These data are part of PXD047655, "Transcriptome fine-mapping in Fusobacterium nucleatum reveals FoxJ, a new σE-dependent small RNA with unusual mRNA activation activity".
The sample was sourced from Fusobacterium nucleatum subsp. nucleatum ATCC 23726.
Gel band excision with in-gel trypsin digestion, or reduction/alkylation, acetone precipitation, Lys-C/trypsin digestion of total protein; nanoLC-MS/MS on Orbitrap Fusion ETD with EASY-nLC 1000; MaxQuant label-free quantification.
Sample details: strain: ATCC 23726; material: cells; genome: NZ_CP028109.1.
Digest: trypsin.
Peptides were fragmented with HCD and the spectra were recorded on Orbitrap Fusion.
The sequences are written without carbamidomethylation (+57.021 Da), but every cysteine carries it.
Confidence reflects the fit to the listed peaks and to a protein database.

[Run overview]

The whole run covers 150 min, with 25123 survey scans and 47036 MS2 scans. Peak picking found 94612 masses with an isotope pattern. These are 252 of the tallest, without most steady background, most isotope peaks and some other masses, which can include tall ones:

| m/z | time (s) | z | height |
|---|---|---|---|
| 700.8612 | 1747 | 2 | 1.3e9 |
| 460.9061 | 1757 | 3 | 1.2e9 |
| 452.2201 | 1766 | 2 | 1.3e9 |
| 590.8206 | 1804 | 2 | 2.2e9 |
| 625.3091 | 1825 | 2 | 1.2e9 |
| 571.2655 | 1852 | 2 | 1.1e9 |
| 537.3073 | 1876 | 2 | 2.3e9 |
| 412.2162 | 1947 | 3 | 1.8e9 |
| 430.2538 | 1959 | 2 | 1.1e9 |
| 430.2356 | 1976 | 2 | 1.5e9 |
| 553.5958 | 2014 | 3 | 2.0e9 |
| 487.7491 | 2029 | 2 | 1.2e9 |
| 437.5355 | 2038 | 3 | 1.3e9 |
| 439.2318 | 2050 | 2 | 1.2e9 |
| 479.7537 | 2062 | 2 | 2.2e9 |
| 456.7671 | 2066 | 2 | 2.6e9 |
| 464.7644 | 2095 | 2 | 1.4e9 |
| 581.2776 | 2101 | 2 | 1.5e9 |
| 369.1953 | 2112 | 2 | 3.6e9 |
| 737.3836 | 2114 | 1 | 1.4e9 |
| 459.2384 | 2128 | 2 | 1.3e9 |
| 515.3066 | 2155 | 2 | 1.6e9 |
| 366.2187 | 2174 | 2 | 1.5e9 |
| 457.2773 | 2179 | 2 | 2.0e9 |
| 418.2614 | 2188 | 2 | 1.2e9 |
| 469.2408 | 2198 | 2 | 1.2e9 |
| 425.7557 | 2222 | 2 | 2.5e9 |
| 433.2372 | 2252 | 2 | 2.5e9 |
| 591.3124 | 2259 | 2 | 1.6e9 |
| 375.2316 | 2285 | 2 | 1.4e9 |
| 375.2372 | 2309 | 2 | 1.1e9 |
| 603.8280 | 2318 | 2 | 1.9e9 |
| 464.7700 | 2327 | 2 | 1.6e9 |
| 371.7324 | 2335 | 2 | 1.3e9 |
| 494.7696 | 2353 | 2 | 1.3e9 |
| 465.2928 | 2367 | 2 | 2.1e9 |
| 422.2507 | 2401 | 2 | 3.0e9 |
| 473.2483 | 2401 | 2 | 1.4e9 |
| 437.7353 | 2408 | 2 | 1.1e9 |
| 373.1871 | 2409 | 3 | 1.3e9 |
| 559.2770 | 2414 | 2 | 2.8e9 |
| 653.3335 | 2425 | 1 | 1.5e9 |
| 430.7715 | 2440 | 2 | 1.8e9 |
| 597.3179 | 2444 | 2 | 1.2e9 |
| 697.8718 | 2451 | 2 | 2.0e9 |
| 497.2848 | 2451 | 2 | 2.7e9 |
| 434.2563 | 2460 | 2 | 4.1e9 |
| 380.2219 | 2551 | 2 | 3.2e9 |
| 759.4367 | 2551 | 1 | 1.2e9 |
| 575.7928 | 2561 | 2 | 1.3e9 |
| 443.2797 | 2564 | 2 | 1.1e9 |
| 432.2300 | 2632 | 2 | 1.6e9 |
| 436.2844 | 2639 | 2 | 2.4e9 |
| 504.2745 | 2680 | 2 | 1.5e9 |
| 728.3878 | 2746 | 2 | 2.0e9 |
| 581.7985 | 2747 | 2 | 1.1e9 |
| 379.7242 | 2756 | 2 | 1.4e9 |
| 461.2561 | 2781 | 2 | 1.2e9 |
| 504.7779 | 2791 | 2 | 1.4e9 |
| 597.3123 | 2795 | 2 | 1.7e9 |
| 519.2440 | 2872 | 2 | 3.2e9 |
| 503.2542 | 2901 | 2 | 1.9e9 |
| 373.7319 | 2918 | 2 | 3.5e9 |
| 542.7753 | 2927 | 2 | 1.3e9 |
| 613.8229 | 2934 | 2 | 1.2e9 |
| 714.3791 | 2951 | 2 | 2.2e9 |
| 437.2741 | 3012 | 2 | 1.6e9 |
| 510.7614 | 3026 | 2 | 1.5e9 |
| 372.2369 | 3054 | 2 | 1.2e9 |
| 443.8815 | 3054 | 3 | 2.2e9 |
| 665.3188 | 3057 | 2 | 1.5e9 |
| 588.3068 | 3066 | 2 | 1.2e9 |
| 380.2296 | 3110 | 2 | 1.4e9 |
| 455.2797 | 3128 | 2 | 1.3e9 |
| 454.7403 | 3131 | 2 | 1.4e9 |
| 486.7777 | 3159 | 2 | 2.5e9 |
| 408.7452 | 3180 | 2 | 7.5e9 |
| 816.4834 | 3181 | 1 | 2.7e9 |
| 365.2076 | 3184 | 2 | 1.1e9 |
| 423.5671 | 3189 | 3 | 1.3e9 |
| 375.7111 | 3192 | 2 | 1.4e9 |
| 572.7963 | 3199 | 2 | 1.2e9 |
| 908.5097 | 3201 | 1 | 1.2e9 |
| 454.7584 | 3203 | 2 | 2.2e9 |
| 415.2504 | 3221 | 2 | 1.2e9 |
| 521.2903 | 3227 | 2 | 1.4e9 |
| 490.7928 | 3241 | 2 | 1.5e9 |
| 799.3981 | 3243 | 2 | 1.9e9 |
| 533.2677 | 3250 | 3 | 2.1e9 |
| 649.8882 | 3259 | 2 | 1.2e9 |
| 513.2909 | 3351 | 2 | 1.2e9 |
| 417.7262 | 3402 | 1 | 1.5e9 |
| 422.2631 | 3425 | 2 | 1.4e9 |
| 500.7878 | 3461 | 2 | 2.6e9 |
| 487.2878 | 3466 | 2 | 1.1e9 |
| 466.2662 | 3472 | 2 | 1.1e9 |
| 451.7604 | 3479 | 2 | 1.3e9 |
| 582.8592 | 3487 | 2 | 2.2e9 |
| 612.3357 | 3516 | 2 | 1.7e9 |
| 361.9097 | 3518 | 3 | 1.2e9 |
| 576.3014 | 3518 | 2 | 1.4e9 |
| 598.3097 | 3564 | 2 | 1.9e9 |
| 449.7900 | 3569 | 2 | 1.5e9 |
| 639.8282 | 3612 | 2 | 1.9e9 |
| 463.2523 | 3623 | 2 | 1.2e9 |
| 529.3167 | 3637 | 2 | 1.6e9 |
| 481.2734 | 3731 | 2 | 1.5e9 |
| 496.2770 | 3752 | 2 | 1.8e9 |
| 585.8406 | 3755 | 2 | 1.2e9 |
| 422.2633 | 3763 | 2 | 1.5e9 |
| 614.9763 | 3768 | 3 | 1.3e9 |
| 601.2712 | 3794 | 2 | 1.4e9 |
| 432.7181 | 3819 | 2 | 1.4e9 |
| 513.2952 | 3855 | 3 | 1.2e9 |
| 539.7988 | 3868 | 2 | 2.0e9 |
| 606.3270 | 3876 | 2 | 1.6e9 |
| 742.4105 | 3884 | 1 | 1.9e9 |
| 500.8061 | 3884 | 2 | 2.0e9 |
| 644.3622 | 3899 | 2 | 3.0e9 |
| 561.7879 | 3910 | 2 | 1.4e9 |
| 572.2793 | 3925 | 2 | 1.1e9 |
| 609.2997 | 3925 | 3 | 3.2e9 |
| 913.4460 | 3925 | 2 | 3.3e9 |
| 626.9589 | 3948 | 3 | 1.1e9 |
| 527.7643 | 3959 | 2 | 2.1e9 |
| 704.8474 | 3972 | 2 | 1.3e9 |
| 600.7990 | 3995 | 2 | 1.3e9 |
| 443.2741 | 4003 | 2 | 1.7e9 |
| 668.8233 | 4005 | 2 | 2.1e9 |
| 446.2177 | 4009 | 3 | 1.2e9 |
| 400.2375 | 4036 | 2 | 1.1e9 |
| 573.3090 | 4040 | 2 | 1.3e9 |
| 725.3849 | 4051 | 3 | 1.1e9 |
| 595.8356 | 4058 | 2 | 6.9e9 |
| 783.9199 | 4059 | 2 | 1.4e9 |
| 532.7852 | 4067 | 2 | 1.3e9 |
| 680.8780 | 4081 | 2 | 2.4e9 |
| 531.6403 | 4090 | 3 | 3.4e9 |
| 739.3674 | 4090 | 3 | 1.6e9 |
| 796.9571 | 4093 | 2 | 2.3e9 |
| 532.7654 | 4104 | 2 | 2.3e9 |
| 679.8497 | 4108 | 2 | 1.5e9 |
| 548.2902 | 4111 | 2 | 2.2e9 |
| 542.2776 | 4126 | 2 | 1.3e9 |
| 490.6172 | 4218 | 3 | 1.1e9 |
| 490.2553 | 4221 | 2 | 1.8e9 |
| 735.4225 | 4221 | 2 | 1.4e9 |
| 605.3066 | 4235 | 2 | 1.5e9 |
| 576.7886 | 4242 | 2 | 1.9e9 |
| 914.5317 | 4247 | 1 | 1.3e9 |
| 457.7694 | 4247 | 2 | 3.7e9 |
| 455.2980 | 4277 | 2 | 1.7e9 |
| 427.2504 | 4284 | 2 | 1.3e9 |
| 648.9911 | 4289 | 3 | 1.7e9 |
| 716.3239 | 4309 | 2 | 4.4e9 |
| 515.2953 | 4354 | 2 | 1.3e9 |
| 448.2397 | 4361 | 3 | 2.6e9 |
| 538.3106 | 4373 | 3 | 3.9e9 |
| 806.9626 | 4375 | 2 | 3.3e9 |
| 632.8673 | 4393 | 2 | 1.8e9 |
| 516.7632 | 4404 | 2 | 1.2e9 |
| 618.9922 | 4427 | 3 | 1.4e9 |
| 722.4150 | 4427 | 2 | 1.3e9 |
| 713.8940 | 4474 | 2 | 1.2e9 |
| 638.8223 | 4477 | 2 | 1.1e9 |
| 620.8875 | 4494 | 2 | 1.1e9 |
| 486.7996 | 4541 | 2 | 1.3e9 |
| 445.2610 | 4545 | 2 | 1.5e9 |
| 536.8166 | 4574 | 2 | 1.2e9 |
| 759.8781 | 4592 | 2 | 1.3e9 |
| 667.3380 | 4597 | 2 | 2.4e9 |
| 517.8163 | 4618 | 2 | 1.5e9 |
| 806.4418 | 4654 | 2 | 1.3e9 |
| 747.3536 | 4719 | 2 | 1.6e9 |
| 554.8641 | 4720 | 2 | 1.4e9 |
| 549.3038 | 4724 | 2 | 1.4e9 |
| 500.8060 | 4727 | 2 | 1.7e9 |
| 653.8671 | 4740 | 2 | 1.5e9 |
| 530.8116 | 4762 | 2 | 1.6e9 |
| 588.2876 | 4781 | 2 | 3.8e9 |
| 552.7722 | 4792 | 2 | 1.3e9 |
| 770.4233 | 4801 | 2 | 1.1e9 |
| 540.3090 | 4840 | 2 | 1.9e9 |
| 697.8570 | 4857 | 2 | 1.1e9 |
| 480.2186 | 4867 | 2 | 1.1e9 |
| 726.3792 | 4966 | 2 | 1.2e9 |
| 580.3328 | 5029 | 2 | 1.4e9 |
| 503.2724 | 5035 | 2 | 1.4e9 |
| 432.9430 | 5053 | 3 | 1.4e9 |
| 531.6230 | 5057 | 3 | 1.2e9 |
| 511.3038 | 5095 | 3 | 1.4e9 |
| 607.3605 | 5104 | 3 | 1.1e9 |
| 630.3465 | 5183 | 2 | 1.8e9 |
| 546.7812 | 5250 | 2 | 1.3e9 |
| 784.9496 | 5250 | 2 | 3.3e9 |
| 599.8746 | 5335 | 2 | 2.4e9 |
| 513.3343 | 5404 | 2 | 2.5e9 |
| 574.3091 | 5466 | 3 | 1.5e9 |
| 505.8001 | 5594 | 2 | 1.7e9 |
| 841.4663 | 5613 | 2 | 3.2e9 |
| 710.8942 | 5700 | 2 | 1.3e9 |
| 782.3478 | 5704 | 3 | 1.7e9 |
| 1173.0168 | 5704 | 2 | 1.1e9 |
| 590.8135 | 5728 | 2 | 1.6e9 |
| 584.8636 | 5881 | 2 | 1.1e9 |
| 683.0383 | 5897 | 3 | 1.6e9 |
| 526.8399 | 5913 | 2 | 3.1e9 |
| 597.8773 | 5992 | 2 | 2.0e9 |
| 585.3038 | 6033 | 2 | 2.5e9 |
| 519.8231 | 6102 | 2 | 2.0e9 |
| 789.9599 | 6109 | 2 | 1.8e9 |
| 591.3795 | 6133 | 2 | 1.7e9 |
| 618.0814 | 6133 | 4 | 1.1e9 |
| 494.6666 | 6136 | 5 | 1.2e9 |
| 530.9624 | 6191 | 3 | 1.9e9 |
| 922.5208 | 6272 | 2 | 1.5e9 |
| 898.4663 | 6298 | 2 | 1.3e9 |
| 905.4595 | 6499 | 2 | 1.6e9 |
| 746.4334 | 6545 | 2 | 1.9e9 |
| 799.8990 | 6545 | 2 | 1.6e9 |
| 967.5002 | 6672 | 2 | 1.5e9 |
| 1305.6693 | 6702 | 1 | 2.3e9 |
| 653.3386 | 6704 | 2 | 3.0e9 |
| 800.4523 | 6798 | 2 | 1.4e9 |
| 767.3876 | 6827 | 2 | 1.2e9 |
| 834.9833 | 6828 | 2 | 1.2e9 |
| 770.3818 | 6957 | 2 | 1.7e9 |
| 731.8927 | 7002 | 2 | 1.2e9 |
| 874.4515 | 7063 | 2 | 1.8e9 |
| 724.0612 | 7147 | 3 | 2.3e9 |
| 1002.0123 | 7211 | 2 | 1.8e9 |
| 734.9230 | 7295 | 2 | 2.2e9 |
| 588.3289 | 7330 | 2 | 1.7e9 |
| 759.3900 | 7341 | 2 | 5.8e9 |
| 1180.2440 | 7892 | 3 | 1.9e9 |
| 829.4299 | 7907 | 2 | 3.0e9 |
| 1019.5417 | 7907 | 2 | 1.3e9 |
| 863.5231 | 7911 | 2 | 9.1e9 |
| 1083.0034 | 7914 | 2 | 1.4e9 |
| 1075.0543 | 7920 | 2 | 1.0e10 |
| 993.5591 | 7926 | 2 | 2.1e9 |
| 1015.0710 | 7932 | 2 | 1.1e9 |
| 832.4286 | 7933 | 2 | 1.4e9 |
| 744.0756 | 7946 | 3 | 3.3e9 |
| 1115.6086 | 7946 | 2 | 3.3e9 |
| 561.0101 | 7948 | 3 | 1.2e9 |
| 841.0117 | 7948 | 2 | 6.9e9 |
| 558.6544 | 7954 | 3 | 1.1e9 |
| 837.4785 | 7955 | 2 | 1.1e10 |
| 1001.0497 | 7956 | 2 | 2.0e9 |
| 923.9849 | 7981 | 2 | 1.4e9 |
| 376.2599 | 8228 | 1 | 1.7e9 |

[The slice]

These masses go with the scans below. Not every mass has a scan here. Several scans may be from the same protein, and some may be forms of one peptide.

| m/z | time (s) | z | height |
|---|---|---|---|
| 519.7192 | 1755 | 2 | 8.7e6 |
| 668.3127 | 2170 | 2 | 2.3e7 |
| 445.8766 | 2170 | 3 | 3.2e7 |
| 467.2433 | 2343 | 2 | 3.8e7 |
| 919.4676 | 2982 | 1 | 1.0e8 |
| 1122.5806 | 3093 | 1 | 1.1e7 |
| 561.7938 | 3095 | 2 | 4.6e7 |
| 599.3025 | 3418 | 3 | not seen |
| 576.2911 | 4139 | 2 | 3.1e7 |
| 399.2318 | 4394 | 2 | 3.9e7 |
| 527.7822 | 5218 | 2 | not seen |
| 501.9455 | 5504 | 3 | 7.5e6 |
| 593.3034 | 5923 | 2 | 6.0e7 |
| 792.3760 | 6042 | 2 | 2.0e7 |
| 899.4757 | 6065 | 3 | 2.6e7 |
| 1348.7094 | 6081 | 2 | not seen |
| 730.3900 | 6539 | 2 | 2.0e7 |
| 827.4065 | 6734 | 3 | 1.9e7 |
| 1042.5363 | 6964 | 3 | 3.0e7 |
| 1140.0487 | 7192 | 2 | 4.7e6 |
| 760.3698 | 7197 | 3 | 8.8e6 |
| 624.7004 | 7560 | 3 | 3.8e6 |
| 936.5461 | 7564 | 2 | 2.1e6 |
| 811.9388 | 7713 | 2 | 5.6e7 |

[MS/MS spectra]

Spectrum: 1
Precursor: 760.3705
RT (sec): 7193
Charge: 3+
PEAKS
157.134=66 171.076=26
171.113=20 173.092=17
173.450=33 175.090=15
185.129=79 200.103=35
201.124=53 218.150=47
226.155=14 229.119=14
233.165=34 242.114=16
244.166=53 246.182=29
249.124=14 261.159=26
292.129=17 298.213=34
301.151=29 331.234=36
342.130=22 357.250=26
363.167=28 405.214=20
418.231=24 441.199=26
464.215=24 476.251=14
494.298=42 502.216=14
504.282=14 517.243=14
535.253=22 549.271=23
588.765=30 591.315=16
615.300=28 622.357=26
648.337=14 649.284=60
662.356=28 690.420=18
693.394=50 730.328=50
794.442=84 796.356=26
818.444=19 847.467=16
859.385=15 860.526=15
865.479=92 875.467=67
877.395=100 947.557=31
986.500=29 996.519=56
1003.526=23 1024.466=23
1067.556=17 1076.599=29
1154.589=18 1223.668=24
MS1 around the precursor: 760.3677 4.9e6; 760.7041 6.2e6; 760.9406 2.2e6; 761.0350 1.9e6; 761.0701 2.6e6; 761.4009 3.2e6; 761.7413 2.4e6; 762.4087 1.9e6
Assignments: 877.395 b7, 865.479 y8, 794.442 y7, 996.519 y9, 201.124 a2, 730.328 b6, 693.394 y6, 218.150 y2, 494.298 y4, 331.234 y3, 301.151 int(TAQ), 615.300 b5, 363.167 int(AQY), 622.357 y5, 464.215 int(TAQY), 1024.466 b8, 405.214 int(QYI), 1154.589 y11, 1067.556 y10, 847.467 y8-H2O, 859.385 b7-H2O, 502.216 int(KEED), 476.251 int(AQYI), 229.119 b2
Best match: DIKEEDFFTSAMATAQYIAK (confident)
Protein: Putative HAD hydrolase, TIGR01457 family (HMPREF0397_1464, D5RE29)

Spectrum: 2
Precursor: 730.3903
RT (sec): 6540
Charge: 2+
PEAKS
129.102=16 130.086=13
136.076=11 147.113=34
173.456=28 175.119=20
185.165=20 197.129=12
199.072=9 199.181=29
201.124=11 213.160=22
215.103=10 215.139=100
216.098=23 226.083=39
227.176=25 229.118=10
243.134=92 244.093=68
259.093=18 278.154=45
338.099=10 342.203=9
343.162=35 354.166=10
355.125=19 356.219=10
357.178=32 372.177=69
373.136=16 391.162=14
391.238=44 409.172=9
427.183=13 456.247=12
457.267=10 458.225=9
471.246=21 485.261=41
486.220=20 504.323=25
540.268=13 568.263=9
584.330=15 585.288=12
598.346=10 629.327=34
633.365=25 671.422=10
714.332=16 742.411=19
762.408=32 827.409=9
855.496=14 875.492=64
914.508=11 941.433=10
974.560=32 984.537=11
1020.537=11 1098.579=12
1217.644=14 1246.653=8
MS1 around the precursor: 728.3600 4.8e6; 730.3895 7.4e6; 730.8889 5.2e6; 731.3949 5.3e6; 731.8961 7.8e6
Assignments: 215.139 a2, 243.134 b2, 372.177 int(LEE), 244.093 int(EN), 875.492 y7, 278.154 y2, 391.238 y3, 485.261 int(LEEI), 226.083 int(EN-H2O), 343.162 int(NEV), 147.113 y1, 974.560 y8, 762.408 y6, 357.178 b3, 199.181 int(II-CO), 227.176 int(II), 504.323 y4, 633.365 y5, 216.098 int(EN-CO), 471.246 int(EVLE), 486.220 b4, 355.125 int(ENE-H2O), 259.093 int(EE), 129.102 y1-H2O, 373.136 int(ENE), 1217.644 y10, 130.086 y1-NH3, 456.247 int(NEVL), 585.288 b5, 201.124 int(EV-CO), 356.219 int(EII), 229.118 int(EV), 354.166 int(LEE-H2O), 568.263 b5-NH3, 342.203 int(EVL), 458.225 a4, 827.409 b7
Best match: LENEVLEEIIMK (confident)
Protein: Enhanced serine sensitivity protein SseB (HMPREF0397_0422, D5RB37)
Probably co-isolated: VLFNEILPEIDR, charge 2, m/z 729.41; its peaks: 175.119 y1, 213.160 b2, 629.327 y5, 742.411 y6, 855.496 y7, 984.537 y8, 1098.579 y9

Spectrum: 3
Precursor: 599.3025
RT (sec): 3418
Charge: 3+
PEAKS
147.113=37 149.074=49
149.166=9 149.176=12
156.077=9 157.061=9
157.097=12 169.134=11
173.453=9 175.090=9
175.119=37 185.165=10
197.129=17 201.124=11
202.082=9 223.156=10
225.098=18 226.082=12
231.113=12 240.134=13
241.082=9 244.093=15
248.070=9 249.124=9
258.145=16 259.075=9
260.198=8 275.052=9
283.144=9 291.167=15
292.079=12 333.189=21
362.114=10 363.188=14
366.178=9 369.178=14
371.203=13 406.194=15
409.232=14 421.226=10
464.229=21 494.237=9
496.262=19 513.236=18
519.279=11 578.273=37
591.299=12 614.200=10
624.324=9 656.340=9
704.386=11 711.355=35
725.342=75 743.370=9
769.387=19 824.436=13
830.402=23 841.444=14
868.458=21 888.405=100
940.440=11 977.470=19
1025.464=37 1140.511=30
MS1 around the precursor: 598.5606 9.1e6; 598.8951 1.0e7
Assignments: 147.113 y1, 830.402 y8, 977.470 y9, 291.167 y3, 406.194 y4, 519.279 y5, 743.370 y7, 656.340 y6
Best match: IKEEGVYFSSHIDGSK (confident)
Protein: Queuine tRNA-ribosyltransferase (tgt, Q8RDN0)

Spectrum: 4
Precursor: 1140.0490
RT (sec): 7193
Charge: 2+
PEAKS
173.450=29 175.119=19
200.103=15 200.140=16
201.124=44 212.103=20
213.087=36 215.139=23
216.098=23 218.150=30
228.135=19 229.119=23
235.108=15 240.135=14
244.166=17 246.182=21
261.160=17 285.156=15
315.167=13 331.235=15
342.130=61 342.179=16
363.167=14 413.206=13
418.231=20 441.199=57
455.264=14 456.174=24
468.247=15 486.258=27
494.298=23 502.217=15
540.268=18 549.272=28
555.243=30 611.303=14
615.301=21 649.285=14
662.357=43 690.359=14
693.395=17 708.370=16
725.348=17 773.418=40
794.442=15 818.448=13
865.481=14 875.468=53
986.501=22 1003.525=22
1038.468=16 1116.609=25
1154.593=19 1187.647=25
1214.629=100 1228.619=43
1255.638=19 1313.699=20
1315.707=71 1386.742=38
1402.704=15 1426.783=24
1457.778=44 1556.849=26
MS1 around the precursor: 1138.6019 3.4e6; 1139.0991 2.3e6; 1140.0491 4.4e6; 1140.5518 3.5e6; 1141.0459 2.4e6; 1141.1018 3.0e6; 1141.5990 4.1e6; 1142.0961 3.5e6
Same neutral mass as scan 1, at another charge and at about the same time. Recurring here: that scan's b5, y2, y3, y4, y6, y7, y8 and y11.
Assignments: 201.124 a2, 218.150 y2, 486.258 b4, 494.298 y4, 229.119 b2, 615.301 b5, 1255.638 y12, 1154.593 y11, 693.395 y6, 200.140 y2-H2O, 794.442 y7, 1402.704 y13, 331.235 y3, 468.247 b4-H2O, 865.481 y8
Best match: DIKEEDFFTSAMATAQYIAK (confident)
Protein: Putative HAD hydrolase, TIGR01457 family (HMPREF0397_1464, D5RE29)

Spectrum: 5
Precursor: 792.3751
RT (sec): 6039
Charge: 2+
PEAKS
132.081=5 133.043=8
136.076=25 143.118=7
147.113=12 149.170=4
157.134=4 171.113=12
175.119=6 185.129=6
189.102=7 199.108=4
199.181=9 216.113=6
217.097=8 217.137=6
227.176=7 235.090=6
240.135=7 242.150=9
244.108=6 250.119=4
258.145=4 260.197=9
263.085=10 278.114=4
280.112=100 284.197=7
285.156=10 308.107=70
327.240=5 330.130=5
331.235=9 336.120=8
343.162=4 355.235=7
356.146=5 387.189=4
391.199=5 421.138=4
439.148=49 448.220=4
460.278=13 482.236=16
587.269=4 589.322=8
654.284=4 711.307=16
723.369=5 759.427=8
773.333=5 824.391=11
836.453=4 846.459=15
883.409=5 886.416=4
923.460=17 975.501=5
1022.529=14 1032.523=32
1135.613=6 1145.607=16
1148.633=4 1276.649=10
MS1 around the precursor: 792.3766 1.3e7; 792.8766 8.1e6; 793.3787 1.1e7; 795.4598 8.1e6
Assignments: 280.112 a2, 308.107 b2, 439.148 b3, 1032.523 y10, 1145.607 y11, 846.459 y8, 460.278 y4, 171.113 int(LG), 147.113 y1, 1276.649 y12, 331.235 y3, 260.197 y2, 759.427 y7, 589.322 y5, 133.043 a1, 143.118 int(LG-CO), 240.135 int(SGL-H2O), 185.129 int(AL), 975.501 y9, 330.130 int(EEA), 387.189 int(LGES), 157.134 int(AL-CO), 258.145 int(SGL), 421.138 b3-H2O
Best match: CFMLGESGLEEALK (leaning); alternatively CFMIGESGLEEALK (doubtful)
Protein: Putative HAD hydrolase, TIGR01457 family (HMPREF0397_1464, D5RE29)

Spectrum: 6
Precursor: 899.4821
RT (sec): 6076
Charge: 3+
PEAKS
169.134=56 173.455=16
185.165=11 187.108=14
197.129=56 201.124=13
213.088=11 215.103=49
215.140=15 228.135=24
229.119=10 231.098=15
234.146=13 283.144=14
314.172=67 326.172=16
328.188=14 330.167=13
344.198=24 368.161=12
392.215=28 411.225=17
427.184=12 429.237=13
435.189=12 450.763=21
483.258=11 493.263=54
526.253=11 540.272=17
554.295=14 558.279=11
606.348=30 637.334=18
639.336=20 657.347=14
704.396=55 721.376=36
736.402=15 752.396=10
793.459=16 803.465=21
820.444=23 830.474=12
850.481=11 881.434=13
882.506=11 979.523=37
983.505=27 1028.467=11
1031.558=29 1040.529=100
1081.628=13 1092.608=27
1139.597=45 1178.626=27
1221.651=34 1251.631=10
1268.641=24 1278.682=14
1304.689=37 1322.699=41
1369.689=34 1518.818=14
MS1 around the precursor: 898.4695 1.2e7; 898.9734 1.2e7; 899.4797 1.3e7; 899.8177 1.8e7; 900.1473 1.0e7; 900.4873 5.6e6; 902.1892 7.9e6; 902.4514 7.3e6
Assignments: 704.396 y7, 1322.699 b13, 979.523 b10, 1304.689 b13-H2O, 1221.651 b12, 1031.558 y10, 1178.626 y11, 1092.608 b11, 228.135 b3, 344.198 int(PVF), 803.465 y8, 450.763 y9 2+, 793.459 b8, 554.295 int(PVGTQA), 1518.818 b15, 201.124 y4-NH3 2+, 850.481 b9, 882.506 y9-H2O, 483.258 int(PVGTQ)
Best match: AGVITTLHGEIETPVFMPVGTQATVK (fairly confident)
Protein: Queuine tRNA-ribosyltransferase (tgt, Q8RDN0)
Probably co-isolated: VDVLTEVGYVDITGTSK, charge 2, m/z 898.47; its peaks: 215.103 b2, 234.146 y2, 314.172 b3, 392.215 y4, 493.263 y5, 606.348 y6, 657.347 b6, 721.376 y7, 820.444 y8, 983.505 y9, 1040.529 y10, 1139.597 y11, 1268.641 y12, 1369.689 y13

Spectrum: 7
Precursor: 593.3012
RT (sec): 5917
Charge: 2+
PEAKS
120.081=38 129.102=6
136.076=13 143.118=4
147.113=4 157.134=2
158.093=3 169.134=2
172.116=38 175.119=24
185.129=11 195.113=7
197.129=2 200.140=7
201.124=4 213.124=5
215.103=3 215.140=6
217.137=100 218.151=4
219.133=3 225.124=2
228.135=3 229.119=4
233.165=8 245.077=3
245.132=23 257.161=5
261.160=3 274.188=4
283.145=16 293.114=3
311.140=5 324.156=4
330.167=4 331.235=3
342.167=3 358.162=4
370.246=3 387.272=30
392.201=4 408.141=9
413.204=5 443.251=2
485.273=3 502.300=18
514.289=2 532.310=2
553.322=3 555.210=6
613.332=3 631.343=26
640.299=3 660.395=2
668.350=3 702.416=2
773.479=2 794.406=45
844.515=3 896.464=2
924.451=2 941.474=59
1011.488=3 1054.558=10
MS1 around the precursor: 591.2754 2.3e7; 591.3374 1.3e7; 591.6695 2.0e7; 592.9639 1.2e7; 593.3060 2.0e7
Assignments: 217.137 a2, 941.474 y7, 794.406 y6, 120.081 imm F, 387.272 y3, 631.343 y5, 175.119 y1, 245.132 b2, 502.300 y4, 283.145 int(FY-CO), 136.076 imm Y, 1054.558 y8, 408.141 int(YED), 233.165 int(LF-CO), 555.210 int(FYED), 311.140 int(FY), 257.161 y2-NH3, 201.124 int(DL-CO), 274.188 y2, 229.119 int(DL), 358.162 int(EDL), 392.201 b3, 245.077 int(ED), 261.160 int(LF), 293.114 int(YE), 613.332 y5-H2O, 1011.488 b8, 370.246 y3-NH3, 485.273 y4-NH3, 158.093 y1-NH3, 924.451 y7-NH3
Best match: MLFYEDLVR (confident)
Protein: Uncharacterized protein (HMPREF0397_1607, D5REH2)

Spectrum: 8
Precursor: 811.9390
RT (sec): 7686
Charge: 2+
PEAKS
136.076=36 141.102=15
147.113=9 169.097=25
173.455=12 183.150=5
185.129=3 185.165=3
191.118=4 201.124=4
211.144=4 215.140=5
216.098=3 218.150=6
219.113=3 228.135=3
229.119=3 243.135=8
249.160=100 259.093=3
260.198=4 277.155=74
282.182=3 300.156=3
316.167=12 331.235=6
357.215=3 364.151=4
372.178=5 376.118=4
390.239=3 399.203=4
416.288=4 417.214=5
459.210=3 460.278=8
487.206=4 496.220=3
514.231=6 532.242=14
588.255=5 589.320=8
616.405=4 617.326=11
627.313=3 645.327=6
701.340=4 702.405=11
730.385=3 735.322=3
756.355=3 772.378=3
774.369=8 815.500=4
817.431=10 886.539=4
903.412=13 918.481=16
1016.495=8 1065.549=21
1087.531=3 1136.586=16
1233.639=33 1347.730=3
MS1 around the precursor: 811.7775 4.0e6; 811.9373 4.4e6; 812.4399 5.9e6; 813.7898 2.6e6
Assignments: 249.160 a2, 277.155 b2, 136.076 imm Y, 1233.639 y11, 169.097 int(PA), 1065.549 y9, 1136.586 y10, 918.481 y8, 141.102 int(PA-CO), 532.242 int(PAFTD), 316.167 int(PAF), 617.326 y11 2+, 702.405 y6, 817.431 y7, 147.113 y1, 243.135 int(LE), 460.278 y4, 589.320 y5, 331.235 y3, 645.327 int(PAFTDL), 218.150 y2, 183.150 int(LP-CO), 417.214 int(PAFT), 372.178 int(LEE), 215.140 int(LE-CO), 211.144 int(LP), 201.124 y2-NH3, 364.151 int(FTD), 487.206 int(DLEE), 191.118 int(AF-CO), 229.119 int(DL), 219.113 int(AF), 282.182 int(LPA), 390.239 b3, 185.129 int(LA), 259.093 int(EE), 459.210 int(TDLE)
Best match: IYLPAFTDLEELAK (confident)
Protein: Enhanced serine sensitivity protein SseB (HMPREF0397_0422, D5RB37)

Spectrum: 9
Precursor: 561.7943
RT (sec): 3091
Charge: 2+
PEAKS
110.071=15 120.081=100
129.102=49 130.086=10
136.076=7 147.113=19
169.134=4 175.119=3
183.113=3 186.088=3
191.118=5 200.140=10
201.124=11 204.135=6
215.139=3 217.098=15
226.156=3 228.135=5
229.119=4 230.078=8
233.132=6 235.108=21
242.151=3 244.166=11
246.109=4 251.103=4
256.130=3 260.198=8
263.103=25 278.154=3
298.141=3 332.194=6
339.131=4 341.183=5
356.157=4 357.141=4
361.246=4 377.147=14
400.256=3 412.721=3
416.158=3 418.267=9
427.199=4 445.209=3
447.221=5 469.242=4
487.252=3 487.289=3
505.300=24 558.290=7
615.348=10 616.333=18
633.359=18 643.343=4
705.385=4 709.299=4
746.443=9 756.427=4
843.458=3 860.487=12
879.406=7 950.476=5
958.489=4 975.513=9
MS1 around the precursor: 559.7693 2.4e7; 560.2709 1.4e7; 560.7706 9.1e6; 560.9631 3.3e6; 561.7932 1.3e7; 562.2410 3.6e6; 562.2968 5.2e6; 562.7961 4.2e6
Assignments: 120.081 imm F, 129.102 y1-H2O, 263.103 b2, 505.300 y5, 235.108 a2, 147.113 y1, 633.359 y6, 616.333 y6-NH3, 377.147 b3, 860.487 y8, 130.086 y1-NH3, 200.140 int(NI-CO), 615.348 y6-H2O, 975.513 y9, 746.443 y7, 418.267 y4, 260.198 y2, 230.078 int(DN), 228.135 int(NI), 958.489 y9-NH3, 246.109 int(SGT), 361.246 y3, 242.151 int(IQ), 487.289 y5-H2O, 843.458 y8-NH3, 400.256 y4-H2O, 215.139 int(TL)
Best match: FDNIQSGTLK (confident)
Protein: Uncharacterized protein (HMPREF0397_1607, D5REH2)

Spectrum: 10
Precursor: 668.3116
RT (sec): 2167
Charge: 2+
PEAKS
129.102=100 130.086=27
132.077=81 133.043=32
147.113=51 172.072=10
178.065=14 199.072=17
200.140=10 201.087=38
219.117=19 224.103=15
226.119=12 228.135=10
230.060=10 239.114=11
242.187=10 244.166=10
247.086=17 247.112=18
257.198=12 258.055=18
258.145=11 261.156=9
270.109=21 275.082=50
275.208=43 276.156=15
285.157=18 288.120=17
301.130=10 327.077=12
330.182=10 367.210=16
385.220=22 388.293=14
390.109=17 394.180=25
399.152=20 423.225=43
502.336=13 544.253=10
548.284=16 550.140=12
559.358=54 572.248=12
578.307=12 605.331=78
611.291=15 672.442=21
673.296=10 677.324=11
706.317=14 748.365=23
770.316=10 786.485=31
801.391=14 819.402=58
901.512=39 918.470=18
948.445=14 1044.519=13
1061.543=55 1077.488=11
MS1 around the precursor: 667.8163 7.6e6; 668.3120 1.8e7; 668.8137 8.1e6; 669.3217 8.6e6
Assignments: 129.102 y1-H2O, 1061.543 y9, 559.358 y5, 147.113 y1, 275.082 b2, 275.208 y2, 901.512 y8, 133.043 imm C(cam), 786.485 y7, 130.086 y1-NH3, 672.442 y6, 285.157 int(NLG), 258.055 b2-NH3, 390.109 int(CDN), 247.086 a2, 611.291 y10 2+, 388.293 y3, 1044.519 y9-NH3, 502.336 y4, 550.140 b4, 257.198 y2-H2O
Best match: NCCDNLGNIKK (confident)
Protein: Enhanced serine sensitivity protein SseB (HMPREF0397_0422, D5RB37)
Probably co-isolated: ESAEVAAEYHTK, charge 2, m/z 667.82; its peaks: 288.120 b3, 385.220 y3, 548.284 y4, 677.324 y5, 748.365 y6, 819.402 y7, 918.470 y8

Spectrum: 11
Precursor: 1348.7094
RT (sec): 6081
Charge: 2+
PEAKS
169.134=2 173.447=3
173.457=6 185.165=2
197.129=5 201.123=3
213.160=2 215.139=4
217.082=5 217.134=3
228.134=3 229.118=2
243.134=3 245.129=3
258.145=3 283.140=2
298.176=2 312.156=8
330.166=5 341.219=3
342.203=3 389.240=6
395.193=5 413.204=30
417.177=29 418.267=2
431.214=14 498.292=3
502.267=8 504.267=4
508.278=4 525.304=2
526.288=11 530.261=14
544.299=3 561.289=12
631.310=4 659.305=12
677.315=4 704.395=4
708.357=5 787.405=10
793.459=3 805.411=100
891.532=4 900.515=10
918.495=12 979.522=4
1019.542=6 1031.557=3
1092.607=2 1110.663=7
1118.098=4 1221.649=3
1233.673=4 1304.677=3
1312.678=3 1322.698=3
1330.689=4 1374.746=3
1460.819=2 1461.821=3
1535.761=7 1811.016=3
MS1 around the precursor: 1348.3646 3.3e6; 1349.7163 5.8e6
The same neutral mass as scan 6, in a different charge state and at about the same time. The peaks in common include that scan's b3, b8, b10, b11, b12, b13, y7 and y10.
Assignments: 900.515 y9, 979.522 b10, 704.395 y7, 1374.746 y13, 228.134 b3, 1304.677 b13-H2O, 793.459 b8, 1221.649 b12, 1322.698 b13, 341.219 b4, 1031.557 y10, 1092.607 b11, 525.304 b6-H2O, 418.267 y4
Best match: AGVITTLHGEIETPVFMPVGTQATVK (fairly confident)
Protein: Queuine tRNA-ribosyltransferase (tgt, Q8RDN0)

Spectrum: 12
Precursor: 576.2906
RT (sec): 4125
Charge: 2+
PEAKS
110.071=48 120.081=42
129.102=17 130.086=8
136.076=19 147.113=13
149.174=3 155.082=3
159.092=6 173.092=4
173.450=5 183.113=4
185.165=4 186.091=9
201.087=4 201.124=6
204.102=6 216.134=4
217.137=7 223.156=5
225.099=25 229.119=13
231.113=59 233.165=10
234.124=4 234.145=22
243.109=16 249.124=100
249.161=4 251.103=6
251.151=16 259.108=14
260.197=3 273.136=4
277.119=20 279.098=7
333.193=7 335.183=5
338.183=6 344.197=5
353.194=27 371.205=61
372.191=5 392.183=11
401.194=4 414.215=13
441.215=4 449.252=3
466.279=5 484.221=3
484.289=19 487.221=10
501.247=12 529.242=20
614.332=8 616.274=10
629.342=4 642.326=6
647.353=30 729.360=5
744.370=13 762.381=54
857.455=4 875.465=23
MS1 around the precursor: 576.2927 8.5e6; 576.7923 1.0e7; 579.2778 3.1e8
Assignments: 249.124 a2, 371.205 y3, 762.381 y6, 110.071 imm H, 120.081 imm F, 647.353 y5, 353.194 y3-H2O, 225.099 int(HS), 875.465 y7, 234.145 y2, 277.119 b2, 529.242 int(DYLH), 136.076 imm Y, 484.289 y4, 129.102 y1-H2O, 251.151 int(LH), 259.108 b2-H2O, 147.113 y1, 414.215 int(YLH), 229.119 int(ID), 744.370 y6-H2O, 501.247 int(YLHS), 392.183 int(IDY), 487.221 b4-H2O, 130.086 y1-NH3, 279.098 int(DY), 251.103 int(DY-CO), 201.124 int(ID-CO), 338.183 int(LHS), 466.279 y4-H2O, 372.191 b3-H2O, 223.156 int(LH-CO), 216.134 y2-H2O, 857.455 y7-H2O, 629.342 y5-H2O
Best match: EFIDYLHSK (confident)
Protein: Putative HAD hydrolase, TIGR01457 family (HMPREF0397_1464, D5RE29)

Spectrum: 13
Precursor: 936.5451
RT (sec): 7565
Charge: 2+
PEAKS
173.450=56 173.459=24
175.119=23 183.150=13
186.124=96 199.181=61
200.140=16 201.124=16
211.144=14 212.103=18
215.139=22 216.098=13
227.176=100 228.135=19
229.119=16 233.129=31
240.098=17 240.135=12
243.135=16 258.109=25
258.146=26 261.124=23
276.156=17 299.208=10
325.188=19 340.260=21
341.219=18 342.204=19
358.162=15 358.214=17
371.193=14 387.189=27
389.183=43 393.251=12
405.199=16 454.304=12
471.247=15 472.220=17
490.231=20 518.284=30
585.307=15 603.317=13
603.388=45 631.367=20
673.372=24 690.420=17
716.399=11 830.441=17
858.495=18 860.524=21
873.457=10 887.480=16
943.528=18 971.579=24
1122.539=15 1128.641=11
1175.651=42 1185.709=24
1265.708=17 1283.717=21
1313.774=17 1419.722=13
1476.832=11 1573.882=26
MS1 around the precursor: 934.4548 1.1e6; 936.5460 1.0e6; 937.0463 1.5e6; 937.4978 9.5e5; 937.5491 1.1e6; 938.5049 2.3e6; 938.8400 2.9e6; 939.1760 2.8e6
Assignments: 518.284 y4, 387.189 y3-H2O, 1573.882 y13, 258.146 y2-H2O, 1185.709 y10, 971.579 y8, 631.367 y5, 858.495 y7, 276.156 y2, 1313.774 y11, 405.199 y3, 1128.641 b10, 1476.832 y12, 299.208 b3
Best match: IGKPYQTILNILLEEK (confident)
Protein: Putative HAD hydrolase, TIGR01457 family (HMPREF0397_1464, D5RE29)

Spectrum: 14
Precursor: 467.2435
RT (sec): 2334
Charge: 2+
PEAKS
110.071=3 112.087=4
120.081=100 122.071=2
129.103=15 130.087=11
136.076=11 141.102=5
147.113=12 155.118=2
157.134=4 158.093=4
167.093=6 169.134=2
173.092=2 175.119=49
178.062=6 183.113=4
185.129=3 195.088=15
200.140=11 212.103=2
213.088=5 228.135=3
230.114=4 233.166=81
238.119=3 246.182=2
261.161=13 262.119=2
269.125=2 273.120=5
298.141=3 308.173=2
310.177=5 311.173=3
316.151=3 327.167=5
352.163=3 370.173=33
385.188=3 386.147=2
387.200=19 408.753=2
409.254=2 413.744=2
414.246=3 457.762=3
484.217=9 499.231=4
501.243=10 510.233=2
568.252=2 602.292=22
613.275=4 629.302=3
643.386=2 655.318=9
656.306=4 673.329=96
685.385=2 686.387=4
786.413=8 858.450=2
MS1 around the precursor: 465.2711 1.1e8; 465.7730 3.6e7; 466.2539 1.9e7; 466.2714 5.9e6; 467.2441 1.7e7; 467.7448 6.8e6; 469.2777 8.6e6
Assignments: 120.081 imm F, 673.329 y6, 233.166 a2, 175.119 y1, 370.173 y3-NH3, 602.292 y5, 387.200 y3, 261.161 b2, 501.243 y4, 484.217 y4-NH3, 655.318 y6-H2O, 786.413 y7, 213.088 int(PD), 273.120 y2-NH3, 158.093 y1-NH3, 112.087 imm R-NH3, 656.306 y6-NH3, 157.134 int(IA-CO), 185.129 int(IA), 212.103 int(NP), 173.092 int(AT)
Best match: FIATNPDR (confident)
Protein: Putative HAD hydrolase, TIGR01457 family (HMPREF0397_1464, D5RE29)

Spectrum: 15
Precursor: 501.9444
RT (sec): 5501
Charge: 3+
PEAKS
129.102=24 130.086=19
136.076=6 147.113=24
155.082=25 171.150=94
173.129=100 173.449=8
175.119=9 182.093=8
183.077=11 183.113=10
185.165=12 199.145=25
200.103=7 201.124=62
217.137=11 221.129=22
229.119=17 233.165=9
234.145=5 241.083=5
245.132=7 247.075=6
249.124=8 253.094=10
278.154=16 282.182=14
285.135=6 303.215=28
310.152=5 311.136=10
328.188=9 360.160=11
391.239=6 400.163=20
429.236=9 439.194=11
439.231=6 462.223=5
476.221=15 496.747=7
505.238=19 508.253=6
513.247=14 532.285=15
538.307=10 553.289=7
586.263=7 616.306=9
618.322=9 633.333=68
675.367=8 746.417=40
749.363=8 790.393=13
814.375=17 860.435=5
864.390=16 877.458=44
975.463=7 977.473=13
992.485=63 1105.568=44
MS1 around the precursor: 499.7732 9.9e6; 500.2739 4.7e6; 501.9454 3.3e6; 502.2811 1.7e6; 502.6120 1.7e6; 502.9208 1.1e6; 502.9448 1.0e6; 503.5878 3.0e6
Assignments: 173.129 int(VT-CO), 171.150 a2, 633.333 y5, 992.485 y8, 201.124 int(VT), 877.458 y7, 1105.568 y9, 746.417 y6, 303.215 y2, 199.145 b2, 129.102 y1-H2O, 147.113 y1, 130.086 y1-NH3, 229.119 int(ID), 532.285 y4, 282.182 b3-H2O, 217.137 int(MI-CO), 360.160 int(IDM), 183.113 int(VT-H2O), 429.236 int(TVID), 616.306 y5-NH3, 328.188 int(VID), 553.289 y9 2+, 245.132 int(MI), 975.463 y8-NH3, 496.747 y8 2+, 439.231 y7 2+, 247.075 int(DM), 860.435 y7-NH3
Best match: VVTVIDMITNDRK (confident)
Protein: Uncharacterized protein (HMPREF0397_1607, D5REH2)
Probably co-isolated: QAQEFIDHFIMK, charge 3, m/z 502.92; its peaks: 200.103 b2, 278.154 y2, 391.239 y3, 538.307 y4, 675.367 y5, 790.393 y6

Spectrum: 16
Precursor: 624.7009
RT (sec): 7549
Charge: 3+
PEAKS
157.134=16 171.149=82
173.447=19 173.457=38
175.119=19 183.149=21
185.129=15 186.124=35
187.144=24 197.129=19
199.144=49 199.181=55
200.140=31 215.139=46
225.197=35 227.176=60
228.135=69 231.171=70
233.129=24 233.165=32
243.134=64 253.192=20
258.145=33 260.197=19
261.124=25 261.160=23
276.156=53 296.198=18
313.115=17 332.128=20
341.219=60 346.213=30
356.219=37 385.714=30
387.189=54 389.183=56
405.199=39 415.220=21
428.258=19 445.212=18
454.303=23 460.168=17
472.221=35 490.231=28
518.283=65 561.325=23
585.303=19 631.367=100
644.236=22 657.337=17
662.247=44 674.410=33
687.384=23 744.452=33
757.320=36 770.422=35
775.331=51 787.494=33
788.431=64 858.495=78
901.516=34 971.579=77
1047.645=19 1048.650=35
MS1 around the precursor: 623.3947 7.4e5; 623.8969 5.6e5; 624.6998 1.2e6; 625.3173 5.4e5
Same neutral mass as scan 13, in a different charge state and at about the same time. The peaks in common include that scan's y2, y3, y4, y5, y7 and y8.
Assignments: 631.367 y5, 858.495 y7, 971.579 y8, 518.283 y4, 788.431 b7, 341.219 int(ILN), 389.183 int(PYQ), 387.189 y3-H2O, 276.156 y2, 405.199 y3, 356.219 int(LLE), 770.422 b7-H2O, 901.516 b8, 258.145 y2-H2O, 744.452 y6, 385.714 b7-H2O 2+, 490.231 int(PYQT), 687.384 b6, 454.303 int(ILNI)
Best match: IGKPYQTILNILLEEK (confident)
Protein: Putative HAD hydrolase, TIGR01457 family (HMPREF0397_1464, D5RE29)
Probably co-isolated: VVFLIISDVLK, charge 2, m/z 623.40; its peaks: 199.144 b2, 260.197 y2, 346.213 b3, 561.325 y5, 674.410 y6, 787.494 y7, 1047.645 y9

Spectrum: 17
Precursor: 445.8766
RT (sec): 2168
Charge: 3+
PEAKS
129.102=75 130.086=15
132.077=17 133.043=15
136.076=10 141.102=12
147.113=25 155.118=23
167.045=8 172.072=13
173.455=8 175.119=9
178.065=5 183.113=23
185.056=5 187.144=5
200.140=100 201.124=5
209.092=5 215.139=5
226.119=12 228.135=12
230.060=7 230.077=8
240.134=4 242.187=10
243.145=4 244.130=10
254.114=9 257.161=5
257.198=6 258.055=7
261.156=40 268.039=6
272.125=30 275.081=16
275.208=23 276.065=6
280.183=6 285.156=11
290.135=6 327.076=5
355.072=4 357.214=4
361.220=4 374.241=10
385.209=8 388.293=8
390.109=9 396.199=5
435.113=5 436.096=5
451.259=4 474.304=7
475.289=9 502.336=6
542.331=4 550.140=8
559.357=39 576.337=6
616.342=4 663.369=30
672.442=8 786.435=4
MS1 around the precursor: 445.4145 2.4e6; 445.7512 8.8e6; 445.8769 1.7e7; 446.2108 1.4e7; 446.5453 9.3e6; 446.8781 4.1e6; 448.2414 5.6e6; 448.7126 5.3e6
Same neutral mass as scan 10, in a different charge state and at about the same time. Recurring here: that scan's b2, b4, y1, y2, y3, y4, y5 and y6.
Assignments: 129.102 y1-H2O, 559.357 y5, 147.113 y1, 275.208 y2, 275.081 b2, 130.086 y1-NH3, 133.043 imm C(cam), 285.156 int(NLG), 390.109 int(CDN), 388.293 y3, 550.140 b4, 672.442 y6, 258.055 b2-NH3, 502.336 y4, 257.198 y2-H2O, 280.183 y5 2+, 435.113 b3, 436.096 int(CCD), 542.331 y5-NH3, 451.259 y8 2+
Best match: NCCDNLGNIKK (confident)
Protein: Enhanced serine sensitivity protein SseB (HMPREF0397_0422, D5RB37)
Probably co-isolated: NISTTINK, charge 2, m/z 445.75; its peaks: 228.135 b2, 261.156 y2, 374.241 y3, 475.289 y4, 576.337 y5, 663.369 y6

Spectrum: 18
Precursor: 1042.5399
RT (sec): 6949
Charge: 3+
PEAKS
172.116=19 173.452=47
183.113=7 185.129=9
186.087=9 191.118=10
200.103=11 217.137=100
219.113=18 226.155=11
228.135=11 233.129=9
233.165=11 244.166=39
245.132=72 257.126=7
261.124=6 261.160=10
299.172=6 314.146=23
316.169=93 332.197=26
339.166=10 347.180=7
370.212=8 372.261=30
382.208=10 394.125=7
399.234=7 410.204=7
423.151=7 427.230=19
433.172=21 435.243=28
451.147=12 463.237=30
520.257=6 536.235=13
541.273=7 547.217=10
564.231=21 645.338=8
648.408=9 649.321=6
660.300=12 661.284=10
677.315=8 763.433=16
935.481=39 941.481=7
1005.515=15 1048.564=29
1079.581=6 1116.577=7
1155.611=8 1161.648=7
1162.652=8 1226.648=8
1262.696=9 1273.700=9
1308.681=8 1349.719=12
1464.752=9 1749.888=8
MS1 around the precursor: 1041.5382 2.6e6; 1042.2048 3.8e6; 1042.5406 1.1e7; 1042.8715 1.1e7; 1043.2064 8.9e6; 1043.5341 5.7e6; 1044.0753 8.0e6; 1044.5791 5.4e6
Assignments: none
Best match: no confident match
Seems to contain ions of: MIAFIGGAQINPYGDLNSTIIGDDYIKPK, charge 3, m/z 1042.21; its peaks: 244.166 y2, 245.132 b2, 316.169 b3, 372.261 y3, 463.237 b4, 648.408 y5, 763.433 y6, 935.481 y8, 1048.564 y9, 1161.648 y10, 1262.696 y11

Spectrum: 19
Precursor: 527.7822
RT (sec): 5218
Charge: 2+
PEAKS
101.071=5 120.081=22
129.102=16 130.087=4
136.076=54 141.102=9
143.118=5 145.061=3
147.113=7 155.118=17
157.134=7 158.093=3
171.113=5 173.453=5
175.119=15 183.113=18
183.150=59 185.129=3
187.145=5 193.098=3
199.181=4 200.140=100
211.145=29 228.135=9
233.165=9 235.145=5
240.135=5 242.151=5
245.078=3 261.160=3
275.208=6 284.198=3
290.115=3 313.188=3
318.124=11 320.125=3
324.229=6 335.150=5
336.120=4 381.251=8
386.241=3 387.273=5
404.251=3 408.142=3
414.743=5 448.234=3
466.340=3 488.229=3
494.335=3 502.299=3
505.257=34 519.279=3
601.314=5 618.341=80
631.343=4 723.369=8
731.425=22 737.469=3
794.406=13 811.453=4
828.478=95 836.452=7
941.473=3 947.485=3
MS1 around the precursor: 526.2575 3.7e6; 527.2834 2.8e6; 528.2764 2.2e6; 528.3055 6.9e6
Against scan 7, this peptide measures about 131.04 Da lighter. The peaks in common include scan 7's y1, y3, y4, y5, y6 and y7. Shifted by that mass: scan 7's b3 to 261.160 (b2 here).
Assignments: 136.076 imm Y, 120.081 imm F, 175.119 y1, 794.406 y6, 233.165 a2, 387.273 y3, 631.343 y5, 502.299 y4, 941.473 y7, 261.160 b2, 158.093 y1-NH3
Best match: LFYEDLVR (confident)
Protein: Uncharacterized protein (HMPREF0397_1607, D5REH2)
Probably co-isolated: NIPILGICR, charge 2, m/z 528.31; its peaks: 228.135 b2, 335.150 y2, 448.234 y3, 505.257 y4, 618.341 y5, 731.425 y6, 828.478 y7

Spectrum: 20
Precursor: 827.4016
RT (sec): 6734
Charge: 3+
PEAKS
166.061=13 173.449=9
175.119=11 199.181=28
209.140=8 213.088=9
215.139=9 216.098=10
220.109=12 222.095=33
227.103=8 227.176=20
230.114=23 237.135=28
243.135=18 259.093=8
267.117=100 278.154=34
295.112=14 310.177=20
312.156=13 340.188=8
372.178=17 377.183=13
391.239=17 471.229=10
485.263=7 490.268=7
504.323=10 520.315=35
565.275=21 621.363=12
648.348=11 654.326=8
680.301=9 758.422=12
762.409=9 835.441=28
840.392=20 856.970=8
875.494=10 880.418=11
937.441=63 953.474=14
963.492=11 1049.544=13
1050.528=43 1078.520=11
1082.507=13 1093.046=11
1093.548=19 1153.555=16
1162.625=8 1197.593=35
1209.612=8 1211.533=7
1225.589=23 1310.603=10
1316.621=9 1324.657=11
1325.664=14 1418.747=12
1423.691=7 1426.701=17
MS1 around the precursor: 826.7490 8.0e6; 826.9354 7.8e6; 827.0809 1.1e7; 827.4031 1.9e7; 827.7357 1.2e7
Assignments: 267.117 a2, 278.154 y2, 1093.548 y18 2+ M+1, 391.239 y3, 295.112 b2, 1093.046 y18 2+, 875.494 y7, 504.323 y4, 762.409 y6, 856.970 y14 2+
Best match: MYEDNNPRLENEVLEEIIMK via the M+1 peak (fairly confident)
Protein: Enhanced serine sensitivity protein SseB (HMPREF0397_0422, D5RB37)

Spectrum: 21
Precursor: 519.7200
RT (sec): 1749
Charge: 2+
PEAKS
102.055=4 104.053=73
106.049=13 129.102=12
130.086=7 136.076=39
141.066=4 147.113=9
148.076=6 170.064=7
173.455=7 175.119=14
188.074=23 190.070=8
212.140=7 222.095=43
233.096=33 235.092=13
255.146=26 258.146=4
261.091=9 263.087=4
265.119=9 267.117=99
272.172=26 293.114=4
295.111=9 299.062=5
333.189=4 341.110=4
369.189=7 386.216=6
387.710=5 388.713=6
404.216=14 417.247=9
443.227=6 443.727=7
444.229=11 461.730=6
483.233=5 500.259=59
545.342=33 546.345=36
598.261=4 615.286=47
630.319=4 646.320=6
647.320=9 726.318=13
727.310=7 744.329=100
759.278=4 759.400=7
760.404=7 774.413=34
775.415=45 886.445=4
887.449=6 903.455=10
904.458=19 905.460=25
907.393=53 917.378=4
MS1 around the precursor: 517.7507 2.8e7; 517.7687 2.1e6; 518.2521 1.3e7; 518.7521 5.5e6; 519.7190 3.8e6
Assignments: 744.329 y6, 267.117 a2, 104.053 imm M, 500.259 y4, 907.393 y7, 615.286 y5, 136.076 imm Y, 255.146 y2-NH3, 272.172 y2, 175.119 y1, 726.318 y6-H2O, 295.111 b2, 265.119 int(YE-CO), 369.189 y3-NH3, 386.216 y3, 483.233 y4-NH3, 293.114 int(YE), 102.055 imm E, 598.261 y5-NH3
Best match: MYEDNNPR (confident)
Protein: Enhanced serine sensitivity protein SseB (HMPREF0397_0422, D5RB37)

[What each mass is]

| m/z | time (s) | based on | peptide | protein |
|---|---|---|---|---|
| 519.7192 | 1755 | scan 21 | MYEDNNPR | Enhanced serine sensitivity protein SseB (D5RB37) |
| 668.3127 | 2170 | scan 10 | NCCDNLGNIKK | Enhanced serine sensitivity protein SseB (D5RB37) |
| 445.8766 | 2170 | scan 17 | NCCDNLGNIKK | Enhanced serine sensitivity protein SseB (D5RB37) |
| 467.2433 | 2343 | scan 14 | FIATNPDR | Putative HAD hydrolase, TIGR01457 family (D5RE29) |
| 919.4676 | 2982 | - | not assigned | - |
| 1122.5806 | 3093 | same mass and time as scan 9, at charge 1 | FDNIQSGTLK | Uncharacterized protein (D5REH2) |
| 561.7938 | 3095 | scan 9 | FDNIQSGTLK | Uncharacterized protein (D5REH2) |
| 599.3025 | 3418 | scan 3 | IKEEGVYFSSHIDGSK | tgt |
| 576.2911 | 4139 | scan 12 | EFIDYLHSK | Putative HAD hydrolase, TIGR01457 family (D5RE29) |
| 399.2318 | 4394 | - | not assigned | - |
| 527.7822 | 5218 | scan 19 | LFYEDLVR | Uncharacterized protein (D5REH2) |
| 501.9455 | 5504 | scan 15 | VVTVIDMITNDRK | Uncharacterized protein (D5REH2) |
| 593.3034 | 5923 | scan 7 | MLFYEDLVR | Uncharacterized protein (D5REH2) |
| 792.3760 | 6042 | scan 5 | CFMLGESGLEEALK (I or L uncertain) | Putative HAD hydrolase, TIGR01457 family (D5RE29) |
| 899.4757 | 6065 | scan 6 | AGVITTLHGEIETPVFMPVGTQATVK | tgt |
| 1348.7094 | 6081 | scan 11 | AGVITTLHGEIETPVFMPVGTQATVK | tgt |
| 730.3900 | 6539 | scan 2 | LENEVLEEIIMK | Enhanced serine sensitivity protein SseB (D5RB37) |
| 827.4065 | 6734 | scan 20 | MYEDNNPRLENEVLEEIIMK via the M+1 peak | Enhanced serine sensitivity protein SseB (D5RB37) |
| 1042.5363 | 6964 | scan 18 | not assigned | - |
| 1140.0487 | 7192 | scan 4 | DIKEEDFFTSAMATAQYIAK | Putative HAD hydrolase, TIGR01457 family (D5RE29) |
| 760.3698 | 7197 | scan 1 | DIKEEDFFTSAMATAQYIAK | Putative HAD hydrolase, TIGR01457 family (D5RE29) |
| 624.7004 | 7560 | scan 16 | IGKPYQTILNILLEEK | Putative HAD hydrolase, TIGR01457 family (D5RE29) |
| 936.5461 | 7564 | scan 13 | IGKPYQTILNILLEEK | Putative HAD hydrolase, TIGR01457 family (D5RE29) |
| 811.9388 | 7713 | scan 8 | IYLPAFTDLEELAK | Enhanced serine sensitivity protein SseB (D5RB37) |

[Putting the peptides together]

- Scans 1, 4, 5, 12, 13, 14 and 16: 5 peptides of Putative HAD hydrolase, TIGR01457 family (HMPREF0397_1464, D5RE29). These scans cover residues 24-32, 61-80, 87-100, 140-147 and 177-192 of its 252 residues.
- Scans 2, 8, 10, 17, 20 and 21: 5 peptides of Enhanced serine sensitivity protein SseB (HMPREF0397_0422, D5RB37). These scans cover residues 20-39, 72-85 and 173-183 of its 252 residues.
- Scans 3, 6 and 11: 2 peptides of Queuine tRNA-ribosyltransferase (tgt, Q8RDN0). These scans cover residues 18-43 and 108-123 of its 373 residues.
- Scans 7, 9, 15 and 19: 4 peptides of Uncharacterized protein (HMPREF0397_1607, D5REH2). These scans cover residues 1-9, 102-111 and 119-131 of its 161 residues.